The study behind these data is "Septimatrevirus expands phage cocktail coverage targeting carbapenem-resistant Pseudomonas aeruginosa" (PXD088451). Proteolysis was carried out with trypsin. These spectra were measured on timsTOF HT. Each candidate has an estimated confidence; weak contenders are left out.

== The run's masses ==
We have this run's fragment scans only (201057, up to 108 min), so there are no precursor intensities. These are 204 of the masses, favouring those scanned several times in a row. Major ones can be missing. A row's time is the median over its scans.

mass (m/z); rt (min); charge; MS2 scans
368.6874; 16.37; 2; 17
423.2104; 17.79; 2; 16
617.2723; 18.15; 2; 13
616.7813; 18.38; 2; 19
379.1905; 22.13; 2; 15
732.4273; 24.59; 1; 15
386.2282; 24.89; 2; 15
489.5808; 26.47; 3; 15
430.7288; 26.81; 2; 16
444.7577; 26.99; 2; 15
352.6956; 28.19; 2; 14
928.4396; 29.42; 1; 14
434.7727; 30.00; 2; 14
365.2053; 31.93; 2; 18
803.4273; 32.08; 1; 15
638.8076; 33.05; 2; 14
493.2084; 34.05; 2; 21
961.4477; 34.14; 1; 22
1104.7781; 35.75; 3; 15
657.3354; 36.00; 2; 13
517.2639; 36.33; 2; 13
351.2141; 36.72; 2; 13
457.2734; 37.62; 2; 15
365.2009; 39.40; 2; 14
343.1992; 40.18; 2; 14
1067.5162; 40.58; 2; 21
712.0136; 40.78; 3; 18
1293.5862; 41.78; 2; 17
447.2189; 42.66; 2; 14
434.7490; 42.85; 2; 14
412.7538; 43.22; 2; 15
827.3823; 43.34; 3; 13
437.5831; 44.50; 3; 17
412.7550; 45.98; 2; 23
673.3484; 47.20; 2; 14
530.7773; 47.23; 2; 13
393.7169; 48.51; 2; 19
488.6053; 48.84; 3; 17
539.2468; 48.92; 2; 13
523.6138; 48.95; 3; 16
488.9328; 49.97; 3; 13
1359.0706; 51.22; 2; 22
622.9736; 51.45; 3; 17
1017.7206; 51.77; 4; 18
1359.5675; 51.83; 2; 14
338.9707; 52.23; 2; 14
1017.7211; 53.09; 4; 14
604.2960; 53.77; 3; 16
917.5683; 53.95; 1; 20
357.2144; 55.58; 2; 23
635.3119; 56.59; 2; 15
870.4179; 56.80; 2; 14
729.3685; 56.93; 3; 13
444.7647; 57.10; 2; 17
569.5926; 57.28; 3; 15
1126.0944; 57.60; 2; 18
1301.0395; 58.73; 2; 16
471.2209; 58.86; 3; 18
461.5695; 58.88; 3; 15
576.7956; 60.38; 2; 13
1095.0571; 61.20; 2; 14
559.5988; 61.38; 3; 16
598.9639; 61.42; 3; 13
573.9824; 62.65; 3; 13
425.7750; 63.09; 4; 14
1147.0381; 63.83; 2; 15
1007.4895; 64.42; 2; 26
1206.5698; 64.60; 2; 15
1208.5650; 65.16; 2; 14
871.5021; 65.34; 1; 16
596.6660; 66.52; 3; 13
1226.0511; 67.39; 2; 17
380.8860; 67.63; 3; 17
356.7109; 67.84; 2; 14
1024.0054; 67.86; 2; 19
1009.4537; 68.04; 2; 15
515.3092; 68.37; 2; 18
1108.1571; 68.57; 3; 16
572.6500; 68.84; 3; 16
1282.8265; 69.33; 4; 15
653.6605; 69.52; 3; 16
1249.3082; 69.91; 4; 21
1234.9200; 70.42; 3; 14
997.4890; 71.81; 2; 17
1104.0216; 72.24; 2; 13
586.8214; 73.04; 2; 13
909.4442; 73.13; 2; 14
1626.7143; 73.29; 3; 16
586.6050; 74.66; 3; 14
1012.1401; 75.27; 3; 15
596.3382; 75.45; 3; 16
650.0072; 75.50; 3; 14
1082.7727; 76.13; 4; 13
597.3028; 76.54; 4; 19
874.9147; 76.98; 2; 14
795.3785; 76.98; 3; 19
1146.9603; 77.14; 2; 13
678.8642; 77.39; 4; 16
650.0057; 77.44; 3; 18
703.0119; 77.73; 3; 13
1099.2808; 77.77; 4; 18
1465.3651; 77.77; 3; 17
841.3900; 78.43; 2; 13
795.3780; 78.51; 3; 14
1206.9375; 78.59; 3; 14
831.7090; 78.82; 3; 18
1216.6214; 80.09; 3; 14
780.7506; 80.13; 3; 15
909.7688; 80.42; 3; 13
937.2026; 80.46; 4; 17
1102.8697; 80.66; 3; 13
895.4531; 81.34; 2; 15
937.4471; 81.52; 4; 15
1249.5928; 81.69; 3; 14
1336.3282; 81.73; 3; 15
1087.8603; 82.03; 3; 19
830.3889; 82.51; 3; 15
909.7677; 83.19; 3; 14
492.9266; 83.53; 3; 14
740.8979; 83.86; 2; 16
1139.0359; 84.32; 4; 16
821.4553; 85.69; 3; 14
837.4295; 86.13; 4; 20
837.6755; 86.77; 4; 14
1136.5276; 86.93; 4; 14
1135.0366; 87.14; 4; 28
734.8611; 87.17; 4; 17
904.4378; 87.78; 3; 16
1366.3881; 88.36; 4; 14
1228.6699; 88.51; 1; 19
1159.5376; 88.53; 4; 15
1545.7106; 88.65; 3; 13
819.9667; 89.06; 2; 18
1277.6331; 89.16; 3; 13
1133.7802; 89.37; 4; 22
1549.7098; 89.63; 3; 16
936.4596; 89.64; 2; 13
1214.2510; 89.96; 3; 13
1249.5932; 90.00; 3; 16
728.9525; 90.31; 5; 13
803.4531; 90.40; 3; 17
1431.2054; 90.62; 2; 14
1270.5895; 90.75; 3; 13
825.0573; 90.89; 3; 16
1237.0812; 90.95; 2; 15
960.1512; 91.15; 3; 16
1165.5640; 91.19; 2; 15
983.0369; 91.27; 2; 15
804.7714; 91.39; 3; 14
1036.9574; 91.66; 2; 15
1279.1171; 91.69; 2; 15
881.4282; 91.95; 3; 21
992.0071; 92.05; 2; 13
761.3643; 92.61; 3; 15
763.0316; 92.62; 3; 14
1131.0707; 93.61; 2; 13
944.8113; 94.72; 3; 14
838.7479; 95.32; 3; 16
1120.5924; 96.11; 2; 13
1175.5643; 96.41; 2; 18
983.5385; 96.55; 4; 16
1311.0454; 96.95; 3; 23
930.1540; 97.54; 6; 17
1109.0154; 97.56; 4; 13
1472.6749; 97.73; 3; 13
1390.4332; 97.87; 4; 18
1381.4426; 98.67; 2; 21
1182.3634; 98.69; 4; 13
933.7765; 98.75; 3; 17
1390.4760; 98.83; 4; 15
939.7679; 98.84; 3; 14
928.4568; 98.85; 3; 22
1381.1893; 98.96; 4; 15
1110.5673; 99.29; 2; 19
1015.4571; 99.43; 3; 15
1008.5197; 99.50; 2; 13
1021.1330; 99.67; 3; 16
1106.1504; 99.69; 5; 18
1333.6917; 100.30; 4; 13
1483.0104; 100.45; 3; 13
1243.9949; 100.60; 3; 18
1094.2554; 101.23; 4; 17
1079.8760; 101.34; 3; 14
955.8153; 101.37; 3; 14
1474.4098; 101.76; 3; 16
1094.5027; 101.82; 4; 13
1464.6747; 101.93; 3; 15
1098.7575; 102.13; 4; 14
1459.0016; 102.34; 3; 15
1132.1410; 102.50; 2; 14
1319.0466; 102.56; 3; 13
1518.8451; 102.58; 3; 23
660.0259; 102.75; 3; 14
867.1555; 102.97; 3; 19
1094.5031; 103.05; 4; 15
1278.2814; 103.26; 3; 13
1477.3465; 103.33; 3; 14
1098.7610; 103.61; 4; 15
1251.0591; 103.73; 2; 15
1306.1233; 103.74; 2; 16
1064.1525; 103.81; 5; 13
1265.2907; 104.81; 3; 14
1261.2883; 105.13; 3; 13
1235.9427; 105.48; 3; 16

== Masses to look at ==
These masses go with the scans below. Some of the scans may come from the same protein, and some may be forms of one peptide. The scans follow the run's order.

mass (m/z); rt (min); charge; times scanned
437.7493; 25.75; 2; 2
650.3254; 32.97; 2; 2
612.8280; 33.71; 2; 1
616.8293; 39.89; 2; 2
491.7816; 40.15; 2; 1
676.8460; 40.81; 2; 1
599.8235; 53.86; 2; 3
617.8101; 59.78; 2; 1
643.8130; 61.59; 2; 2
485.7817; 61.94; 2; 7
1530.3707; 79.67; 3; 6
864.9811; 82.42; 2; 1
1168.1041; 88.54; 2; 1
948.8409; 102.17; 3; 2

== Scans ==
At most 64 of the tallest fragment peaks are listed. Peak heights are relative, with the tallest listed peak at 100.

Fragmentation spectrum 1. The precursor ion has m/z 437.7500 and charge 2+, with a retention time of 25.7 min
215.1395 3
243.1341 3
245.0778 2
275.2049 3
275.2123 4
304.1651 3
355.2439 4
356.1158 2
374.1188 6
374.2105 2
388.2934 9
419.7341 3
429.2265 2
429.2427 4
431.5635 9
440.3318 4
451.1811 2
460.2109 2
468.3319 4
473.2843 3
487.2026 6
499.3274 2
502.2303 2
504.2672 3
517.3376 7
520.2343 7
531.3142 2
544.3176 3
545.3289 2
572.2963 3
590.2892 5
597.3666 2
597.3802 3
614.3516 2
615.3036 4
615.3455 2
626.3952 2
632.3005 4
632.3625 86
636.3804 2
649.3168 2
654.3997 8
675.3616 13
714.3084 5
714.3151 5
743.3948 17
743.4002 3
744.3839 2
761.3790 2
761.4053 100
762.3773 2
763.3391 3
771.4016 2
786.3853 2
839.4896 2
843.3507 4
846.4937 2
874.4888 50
Peptide matches:
1) LEDELKK 0.90
Peak labels:
- y2, 275.2049
- y3, 388.2934
- y4, 517.3376
- y5, 632.3625
- y6, 761.4053
- b2, 243.1341
- b4, 487.2026
- y4-H2O, 499.3274
- y5-H2O, 614.3516
- y5-NH3, 615.3455
- y6-H2O, 743.3948
- y6-NH3, 744.3839
- a2, 215.1395
- precursor, 874.4888
- int(ED), 245.0778
- int(EDE), 374.1188

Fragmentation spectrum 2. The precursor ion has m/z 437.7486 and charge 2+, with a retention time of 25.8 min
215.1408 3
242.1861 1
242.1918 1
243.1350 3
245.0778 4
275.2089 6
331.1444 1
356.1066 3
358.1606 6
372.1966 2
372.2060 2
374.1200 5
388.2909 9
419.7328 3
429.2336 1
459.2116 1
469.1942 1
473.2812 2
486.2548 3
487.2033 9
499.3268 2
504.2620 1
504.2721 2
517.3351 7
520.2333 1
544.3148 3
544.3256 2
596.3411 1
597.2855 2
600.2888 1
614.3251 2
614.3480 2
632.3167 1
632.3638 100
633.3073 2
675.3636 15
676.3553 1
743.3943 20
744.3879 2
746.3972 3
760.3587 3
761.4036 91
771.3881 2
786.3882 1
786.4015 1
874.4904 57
Same precursor as scan 1 and at about the same time. Shared peaks include that scan's b2, b4, y2, y3, y4, y5 and y6.
Peptide matches:
1) LEDELKK 0.90
Peak labels:
- y2, 275.2089
- y3, 388.2909
- y4, 517.3351
- y5, 632.3638
- y6, 761.4036
- b2, 243.1350
- b3, 358.1606
- b4, 487.2033
- b5, 600.2888
- y4-H2O, 499.3268
- y5-H2O, 614.3480
- y6-H2O, 743.3943
- y6-NH3, 744.3879
- y6-H2O++, 372.1966
- b4-H2O, 469.1942
- a2, 215.1408
- a4, 459.2116
- precursor-NH3++, 429.2336
- precursor, 874.4904
- int(LK), 242.1861
- int(ED), 245.0778
- int(EDE-H2O), 356.1066
- int(EDE), 374.1200
- int(DELK), 486.2548

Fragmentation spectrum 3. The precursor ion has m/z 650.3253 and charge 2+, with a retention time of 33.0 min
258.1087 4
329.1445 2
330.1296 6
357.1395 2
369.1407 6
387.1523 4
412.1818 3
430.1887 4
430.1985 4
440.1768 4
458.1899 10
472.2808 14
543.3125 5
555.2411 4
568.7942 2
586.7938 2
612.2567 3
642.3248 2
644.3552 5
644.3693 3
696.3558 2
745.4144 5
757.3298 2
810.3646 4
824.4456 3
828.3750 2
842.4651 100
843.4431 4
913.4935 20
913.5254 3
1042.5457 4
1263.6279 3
Peptide matches:
1) GAEEAPTTAPVEK 0.99
Peak labels:
- y4, 472.2808
- y5, 543.3125
- y6, 644.3552
- y7, 745.4144
- y8, 842.4651
- y9, 913.4935
- y10, 1042.5457
- b3, 258.1087
- b4, 387.1523
- b5, 458.1899
- b6, 555.2411
- b8, 757.3298
- b9, 828.3750
- y8-H2O, 824.4456
- b4-H2O, 369.1407
- b5-H2O, 440.1768
- b9-H2O, 810.3646
- int(AEE), 330.1296

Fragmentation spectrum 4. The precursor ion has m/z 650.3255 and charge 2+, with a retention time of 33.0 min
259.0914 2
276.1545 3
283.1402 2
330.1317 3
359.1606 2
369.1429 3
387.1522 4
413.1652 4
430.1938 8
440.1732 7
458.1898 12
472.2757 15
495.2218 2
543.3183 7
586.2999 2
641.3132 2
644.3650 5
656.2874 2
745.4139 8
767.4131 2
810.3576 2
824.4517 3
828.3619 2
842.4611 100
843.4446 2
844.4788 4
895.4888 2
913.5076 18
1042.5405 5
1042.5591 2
Same precursor as scan 3 and at about the same time. Shared peaks include that scan's b9, y4, y5, y6, y7, y8, y9 and y10.
Peptide matches:
1) GAEEAPTTAPVEK 0.99
Peak labels:
- y2, 276.1545
- y4, 472.2757
- y5, 543.3183
- y6, 644.3650
- y7, 745.4139
- y8, 842.4611
- y9, 913.5076
- y10, 1042.5405
- y11++, 586.2999
- b4, 387.1522
- b5, 458.1898
- b7, 656.2874
- b9, 828.3619
- y8-H2O, 824.4517
- y9-H2O, 895.4888
- b4-H2O, 369.1429
- b5-H2O, 440.1732
- b9-H2O, 810.3576
- a5, 430.1938
- precursor-H2O++, 641.3132
- int(EE), 259.0914
- int(AEE), 330.1317

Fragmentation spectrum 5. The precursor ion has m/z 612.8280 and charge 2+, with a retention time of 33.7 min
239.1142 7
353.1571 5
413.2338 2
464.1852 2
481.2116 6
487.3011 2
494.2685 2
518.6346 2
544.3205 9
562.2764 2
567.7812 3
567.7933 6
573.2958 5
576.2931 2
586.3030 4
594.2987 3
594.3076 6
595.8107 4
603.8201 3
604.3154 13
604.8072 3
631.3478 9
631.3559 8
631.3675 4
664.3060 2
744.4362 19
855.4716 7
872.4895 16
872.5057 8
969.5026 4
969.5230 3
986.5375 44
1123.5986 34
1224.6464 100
Peptide matches:
1) THNQLSGLAQR 0.99
Peak labels:
- y4, 487.3011
- y5, 544.3205
- y6, 631.3559
- y7, 744.4362
- y8, 872.4895
- y9, 986.5375
- y10, 1123.5986
- b2, 239.1142
- b3, 353.1571
- b4, 481.2116
- b5, 594.2987
- y8-NH3, 855.4716
- y9-NH3, 969.5026
- b4-NH3, 464.1852
- b5-H2O, 576.2931
- b6-NH3, 664.3060
- precursor-H2O++, 603.8201
- precursor-NH3++, 604.3154
- precursor, 1224.6464

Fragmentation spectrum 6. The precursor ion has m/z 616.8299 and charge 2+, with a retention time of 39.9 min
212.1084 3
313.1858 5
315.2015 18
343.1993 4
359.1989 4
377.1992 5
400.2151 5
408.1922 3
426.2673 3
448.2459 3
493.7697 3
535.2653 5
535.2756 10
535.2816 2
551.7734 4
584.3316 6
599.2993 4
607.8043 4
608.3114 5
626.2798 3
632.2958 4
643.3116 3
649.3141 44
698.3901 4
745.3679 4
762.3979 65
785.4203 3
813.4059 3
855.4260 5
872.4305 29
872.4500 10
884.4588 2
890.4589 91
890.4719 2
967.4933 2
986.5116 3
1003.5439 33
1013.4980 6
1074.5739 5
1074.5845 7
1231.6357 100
Peptide matches:
1) ASAIQLNSAETK 0.75
Peak labels:
- y3, 377.1992
- y4, 448.2459
- y5, 535.2756
- y6, 649.3141
- y7, 762.3979
- y8, 890.4589
- y9, 1003.5439
- y10, 1074.5739
- b4, 343.1993
- b6, 584.3316
- b7, 698.3901
- b8, 785.4203
- y3-H2O, 359.1989
- y6-NH3, 632.2958
- y7-NH3, 745.3679
- y8-H2O, 872.4500
- y9-NH3, 986.5116
- y9-NH3++, 493.7697
- b10-H2O, 967.4933
- a4, 315.2015
- precursor-NH3++, 608.3114
- int(AIQ), 313.1858

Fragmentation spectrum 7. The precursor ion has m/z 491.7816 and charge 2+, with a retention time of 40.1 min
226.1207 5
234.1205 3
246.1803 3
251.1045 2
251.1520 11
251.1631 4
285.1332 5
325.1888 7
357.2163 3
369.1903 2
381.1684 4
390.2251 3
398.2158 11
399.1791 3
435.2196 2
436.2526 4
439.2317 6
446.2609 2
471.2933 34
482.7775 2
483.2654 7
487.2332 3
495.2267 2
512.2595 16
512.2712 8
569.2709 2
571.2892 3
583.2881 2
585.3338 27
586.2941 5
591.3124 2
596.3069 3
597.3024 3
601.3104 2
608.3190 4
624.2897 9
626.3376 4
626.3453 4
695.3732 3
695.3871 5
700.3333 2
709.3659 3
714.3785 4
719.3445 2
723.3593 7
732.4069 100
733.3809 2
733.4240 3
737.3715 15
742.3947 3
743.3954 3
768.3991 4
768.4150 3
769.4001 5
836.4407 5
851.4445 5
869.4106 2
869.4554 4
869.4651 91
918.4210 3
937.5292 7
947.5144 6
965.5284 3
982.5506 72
Peptide matches:
1) LHFNPQVK 0.99
Peak labels:
- y2, 246.1803
- y4, 471.2933
- y5, 585.3338
- y6, 732.4069
- y7, 869.4651
- b2, 251.1520
- b3, 398.2158
- b4, 512.2595
- b6, 737.3715
- b6++, 369.1903
- b7, 836.4407
- y3-NH3, 357.2163
- b4-NH3, 495.2267
- b5-H2O, 591.3124
- precursor-H2O++, 482.7775
- precursor-NH3++, 483.2654
- precursor, 982.5506
- int(PQ), 226.1207
- int(HF), 285.1332
- int(PQV), 325.1888
- int(HFN), 399.1791
- int(NPQV), 439.2317
- int(FNPQ), 487.2332

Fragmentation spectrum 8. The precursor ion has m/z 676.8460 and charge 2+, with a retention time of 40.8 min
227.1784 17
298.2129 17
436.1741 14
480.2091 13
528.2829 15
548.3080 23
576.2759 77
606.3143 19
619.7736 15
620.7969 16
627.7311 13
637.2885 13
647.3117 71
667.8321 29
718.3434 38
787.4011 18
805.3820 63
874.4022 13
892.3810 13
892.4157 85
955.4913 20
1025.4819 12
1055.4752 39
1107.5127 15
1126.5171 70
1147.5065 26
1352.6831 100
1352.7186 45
Peptide matches:
1) LIAYSSAAGGASER 0.99
Peak labels:
- y6, 576.2759
- y7, 647.3117
- y8, 718.3434
- y9, 805.3820
- y10, 892.4157
- y11, 1055.4752
- y12, 1126.5171
- b2, 227.1784
- b3, 298.2129
- b5, 548.3080
- y10-H2O, 874.4022
- precursor-H2O++, 667.8321
- precursor, 1352.6831

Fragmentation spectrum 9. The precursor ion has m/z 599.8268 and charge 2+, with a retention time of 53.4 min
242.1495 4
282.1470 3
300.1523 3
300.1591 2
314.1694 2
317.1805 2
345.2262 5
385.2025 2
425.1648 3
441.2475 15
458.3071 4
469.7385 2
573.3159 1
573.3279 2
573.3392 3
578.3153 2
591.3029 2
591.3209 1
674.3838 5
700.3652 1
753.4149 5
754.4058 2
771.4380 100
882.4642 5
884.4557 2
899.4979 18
Peptide matches:
1) GEIQPTDLVAR 0.99
Peak labels:
- y3, 345.2262
- y4, 458.3071
- y5, 573.3392
- y6, 674.3838
- y7, 771.4380
- y8, 899.4979
- b3, 300.1523
- y7-NH3, 754.4058
- y8-NH3, 882.4642
- y8-H2O++, 441.2475
- b3-H2O, 282.1470
- int(IQ), 242.1495

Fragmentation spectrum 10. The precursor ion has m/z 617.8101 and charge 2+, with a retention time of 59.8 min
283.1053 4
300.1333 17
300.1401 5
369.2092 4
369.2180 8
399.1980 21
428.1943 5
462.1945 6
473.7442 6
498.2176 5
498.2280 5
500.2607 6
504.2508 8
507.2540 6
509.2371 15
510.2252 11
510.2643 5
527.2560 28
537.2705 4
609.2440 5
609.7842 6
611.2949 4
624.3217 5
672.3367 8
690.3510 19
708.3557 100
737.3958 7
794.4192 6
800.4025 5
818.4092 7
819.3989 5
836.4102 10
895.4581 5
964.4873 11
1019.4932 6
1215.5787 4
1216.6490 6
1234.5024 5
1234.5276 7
Peptide matches:
1) NGQVQPLGTSSF 0.99
Peak labels:
- y5, 498.2176
- y6, 611.2949
- y7, 708.3557
- y8, 836.4102
- b3, 300.1333
- b4, 399.1980
- b5, 527.2560
- b6, 624.3217
- b7, 737.3958
- b8, 794.4192
- b9, 895.4581
- y7-H2O, 690.3510
- y8-H2O, 818.4092
- y8-NH3, 819.3989
- b3-NH3, 283.1053
- b5-H2O, 509.2371
- b5-NH3, 510.2252
- b10-H2O, 964.4873

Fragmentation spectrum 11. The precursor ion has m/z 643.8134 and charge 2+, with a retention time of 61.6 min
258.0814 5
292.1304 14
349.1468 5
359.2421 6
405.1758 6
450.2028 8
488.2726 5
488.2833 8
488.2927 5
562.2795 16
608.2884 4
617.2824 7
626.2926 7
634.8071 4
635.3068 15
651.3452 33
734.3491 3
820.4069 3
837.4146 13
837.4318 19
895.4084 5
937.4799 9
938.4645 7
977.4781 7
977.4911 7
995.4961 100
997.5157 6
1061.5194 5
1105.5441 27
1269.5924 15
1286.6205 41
Peptide matches:
1) YQGTWYELAR 0.99
Peak labels:
- y3, 359.2421
- y4, 488.2833
- y5, 651.3452
- y6, 837.4318
- y7, 938.4645
- y8, 995.4961
- y9++, 562.2795
- b2, 292.1304
- b3, 349.1468
- b4, 450.2028
- y6-NH3, 820.4069
- y8-H2O, 977.4781
- y9-H2O, 1105.5441
- precursor-H2O++, 634.8071
- precursor-NH3++, 635.3068
- precursor, 1286.6205

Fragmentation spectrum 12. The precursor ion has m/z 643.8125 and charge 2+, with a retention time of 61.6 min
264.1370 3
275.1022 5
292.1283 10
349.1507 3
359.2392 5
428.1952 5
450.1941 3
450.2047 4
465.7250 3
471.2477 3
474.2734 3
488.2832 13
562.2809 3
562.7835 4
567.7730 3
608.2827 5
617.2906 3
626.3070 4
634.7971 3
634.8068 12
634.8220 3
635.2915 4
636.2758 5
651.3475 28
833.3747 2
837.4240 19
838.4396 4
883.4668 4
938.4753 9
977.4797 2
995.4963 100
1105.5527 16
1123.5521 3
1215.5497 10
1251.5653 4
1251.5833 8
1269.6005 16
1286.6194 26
The same precursor as scan 11 and at about the same time. Shared peaks include that scan's b4, y3, y4, y5, y6, y7, y8 and y9++.
Peptide matches:
1) YQGTWYELAR 0.99
Peak labels:
- y3, 359.2392
- y4, 488.2832
- y5, 651.3475
- y6, 837.4240
- y7, 938.4753
- y8, 995.4963
- y9, 1123.5521
- y9++, 562.2809
- b2, 292.1283
- b3, 349.1507
- b4, 450.1941
- b5, 636.2758
- y8-H2O, 977.4797
- y9-H2O, 1105.5527
- b2-NH3, 275.1022
- a2, 264.1370
- a5, 608.2827
- precursor-H2O++, 634.8068
- precursor-NH3++, 635.2915
- precursor, 1286.6194
- y9++ 13C, 562.7835

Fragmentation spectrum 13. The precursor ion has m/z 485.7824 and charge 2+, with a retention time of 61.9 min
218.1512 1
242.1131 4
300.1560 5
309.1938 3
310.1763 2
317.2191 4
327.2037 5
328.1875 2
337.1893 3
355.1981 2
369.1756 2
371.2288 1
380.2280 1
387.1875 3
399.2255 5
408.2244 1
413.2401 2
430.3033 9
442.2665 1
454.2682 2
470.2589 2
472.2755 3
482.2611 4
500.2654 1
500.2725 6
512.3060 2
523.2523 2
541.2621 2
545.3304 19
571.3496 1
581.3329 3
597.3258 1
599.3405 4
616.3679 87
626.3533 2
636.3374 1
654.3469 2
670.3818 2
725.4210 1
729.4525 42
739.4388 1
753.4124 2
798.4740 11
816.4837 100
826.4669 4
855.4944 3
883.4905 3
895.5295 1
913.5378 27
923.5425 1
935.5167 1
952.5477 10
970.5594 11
Peptide matches:
1) GPSLADLVAK 0.99
Peak labels:
- y2, 218.1512
- y3, 317.2191
- y4, 430.3033
- y5, 545.3304
- y6, 616.3679
- y7, 729.4525
- y8, 816.4837
- y9, 913.5378
- b3, 242.1131
- b4, 355.1981
- b6, 541.2621
- b7, 654.3469
- b8, 753.4124
- y6-NH3, 599.3405
- y8-H2O, 798.4740
- y9-H2O, 895.5295
- b4-H2O, 337.1893
- b5-H2O, 408.2244
- b6-H2O, 523.2523
- b7-H2O, 636.3374
- a4, 327.2037
- a7, 626.3533
- a8, 725.4210
- precursor, 970.5594
- int(LAD), 300.1560
- int(DLV), 328.1875
- int(SLAD), 387.1875
- int(ADLV), 399.2255
- int(LADL), 413.2401
- int(PSLADL), 597.3258

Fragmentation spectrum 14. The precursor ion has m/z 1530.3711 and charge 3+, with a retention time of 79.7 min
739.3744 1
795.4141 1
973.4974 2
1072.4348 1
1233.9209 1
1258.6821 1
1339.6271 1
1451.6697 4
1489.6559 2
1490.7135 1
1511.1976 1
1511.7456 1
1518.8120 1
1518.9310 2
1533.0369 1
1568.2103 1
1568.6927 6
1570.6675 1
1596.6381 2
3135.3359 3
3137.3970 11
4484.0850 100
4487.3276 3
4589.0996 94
Peptide matches: no peptide assigned

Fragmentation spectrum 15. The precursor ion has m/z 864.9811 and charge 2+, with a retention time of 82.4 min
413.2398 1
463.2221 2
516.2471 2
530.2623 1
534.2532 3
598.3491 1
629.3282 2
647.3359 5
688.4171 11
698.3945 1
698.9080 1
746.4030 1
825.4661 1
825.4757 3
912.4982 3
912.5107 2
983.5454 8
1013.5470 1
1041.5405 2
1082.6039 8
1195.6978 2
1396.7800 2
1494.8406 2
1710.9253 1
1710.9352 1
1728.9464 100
Peptide matches:
1) SFVEALVASHPGFIVR 0.99
Peak labels:
- y6, 688.4171
- y7, 825.4757
- y8, 912.5107
- y9, 983.5454
- y10, 1082.6039
- y11, 1195.6978
- y11++, 598.3491
- y13++, 698.3945
- y14, 1494.8406
- b4, 463.2221
- b5, 534.2532
- b6, 647.3359
- b7, 746.4030
- b10, 1041.5405
- b5-H2O, 516.2471
- b6-H2O, 629.3282
- a10, 1013.5470
- precursor, 1728.9464
- int(VEAL), 413.2398

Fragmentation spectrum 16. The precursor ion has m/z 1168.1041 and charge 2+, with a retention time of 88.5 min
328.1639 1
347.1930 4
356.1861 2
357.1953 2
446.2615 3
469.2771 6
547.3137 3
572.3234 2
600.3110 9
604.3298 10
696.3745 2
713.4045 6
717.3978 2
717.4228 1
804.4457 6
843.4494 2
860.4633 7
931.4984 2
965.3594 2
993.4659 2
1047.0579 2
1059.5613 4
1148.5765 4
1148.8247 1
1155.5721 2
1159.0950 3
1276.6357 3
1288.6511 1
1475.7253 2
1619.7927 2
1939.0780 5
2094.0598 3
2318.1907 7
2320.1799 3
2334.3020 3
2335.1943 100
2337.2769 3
Peptide matches:
1) NQLIMLFAQQTDQSLGTVEAK 0.99
Peak labels:
- y3, 347.1930
- y4, 446.2615
- y5, 547.3137
- y6, 604.3298
- y7, 717.4228
- y8, 804.4457
- y11, 1148.5765
- y12, 1276.6357
- y14, 1475.7253
- y19++, 1047.0579
- b3, 356.1861
- b4, 469.2771
- b5, 600.3110
- b6, 713.4045
- b7, 860.4633
- b8, 931.4984
- b9, 1059.5613
- b11, 1288.6511
- b6-NH3, 696.3745
- b7-NH3, 843.4494
- a5, 572.3234
- precursor-H2O++, 1159.0950
- precursor, 2335.1943
- int(AQQ), 328.1639

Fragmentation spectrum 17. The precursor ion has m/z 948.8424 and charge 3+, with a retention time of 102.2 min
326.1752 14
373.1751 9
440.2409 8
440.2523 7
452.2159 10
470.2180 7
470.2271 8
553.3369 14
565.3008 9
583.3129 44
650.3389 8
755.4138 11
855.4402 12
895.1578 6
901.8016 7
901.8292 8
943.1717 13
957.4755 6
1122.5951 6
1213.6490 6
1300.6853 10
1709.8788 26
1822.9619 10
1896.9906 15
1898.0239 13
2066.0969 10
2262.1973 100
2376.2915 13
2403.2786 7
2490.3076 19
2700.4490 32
Peptide matches:
1) GSPIDLPVSGVIPGWVEALQLM[Oxidation]HVGEK 0.90
Peak labels:
- y8, 957.4755
- y15, 1709.8788
- y15++, 855.4402
- y16, 1822.9619
- y19, 2066.0969
- y21, 2262.1973
- y23, 2490.3076
- y25, 2700.4490
- b5, 470.2271
- b6, 583.3129
- y21-H2O++, 1122.5951
- b5-H2O, 452.2159
- b6-H2O, 565.3008
- precursor-NH3+++, 943.1717
- int(PID), 326.1752
- int(PVSGV), 440.2523
- int(PVSGVI), 553.3369

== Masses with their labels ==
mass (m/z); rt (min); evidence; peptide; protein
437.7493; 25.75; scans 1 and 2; LEDELKK; -
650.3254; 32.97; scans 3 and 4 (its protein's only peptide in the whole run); GAEEAPTTAPVEK; Uncharacterized protein (A0A6M4B7R3) (rests on one peptide)
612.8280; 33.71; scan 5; THNQLSGLAQR; -
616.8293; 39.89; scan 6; ASAIQLNSAETK (uncertain); -
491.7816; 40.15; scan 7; LHFNPQVK; -
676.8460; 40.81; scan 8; LIAYSSAAGGASER; -
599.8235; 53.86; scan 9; GEIQPTDLVAR; -
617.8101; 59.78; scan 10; NGQVQPLGTSSF; -
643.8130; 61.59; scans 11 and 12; YQGTWYELAR; -
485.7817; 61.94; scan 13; GPSLADLVAK; -
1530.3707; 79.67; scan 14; unknown; -
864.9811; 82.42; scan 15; SFVEALVASHPGFIVR; -
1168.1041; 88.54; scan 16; NQLIMLFAQQTDQSLGTVEAK; -
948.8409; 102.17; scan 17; GSPIDLPVSGVIPGWVEALQLM[Oxidation]HVGEK; -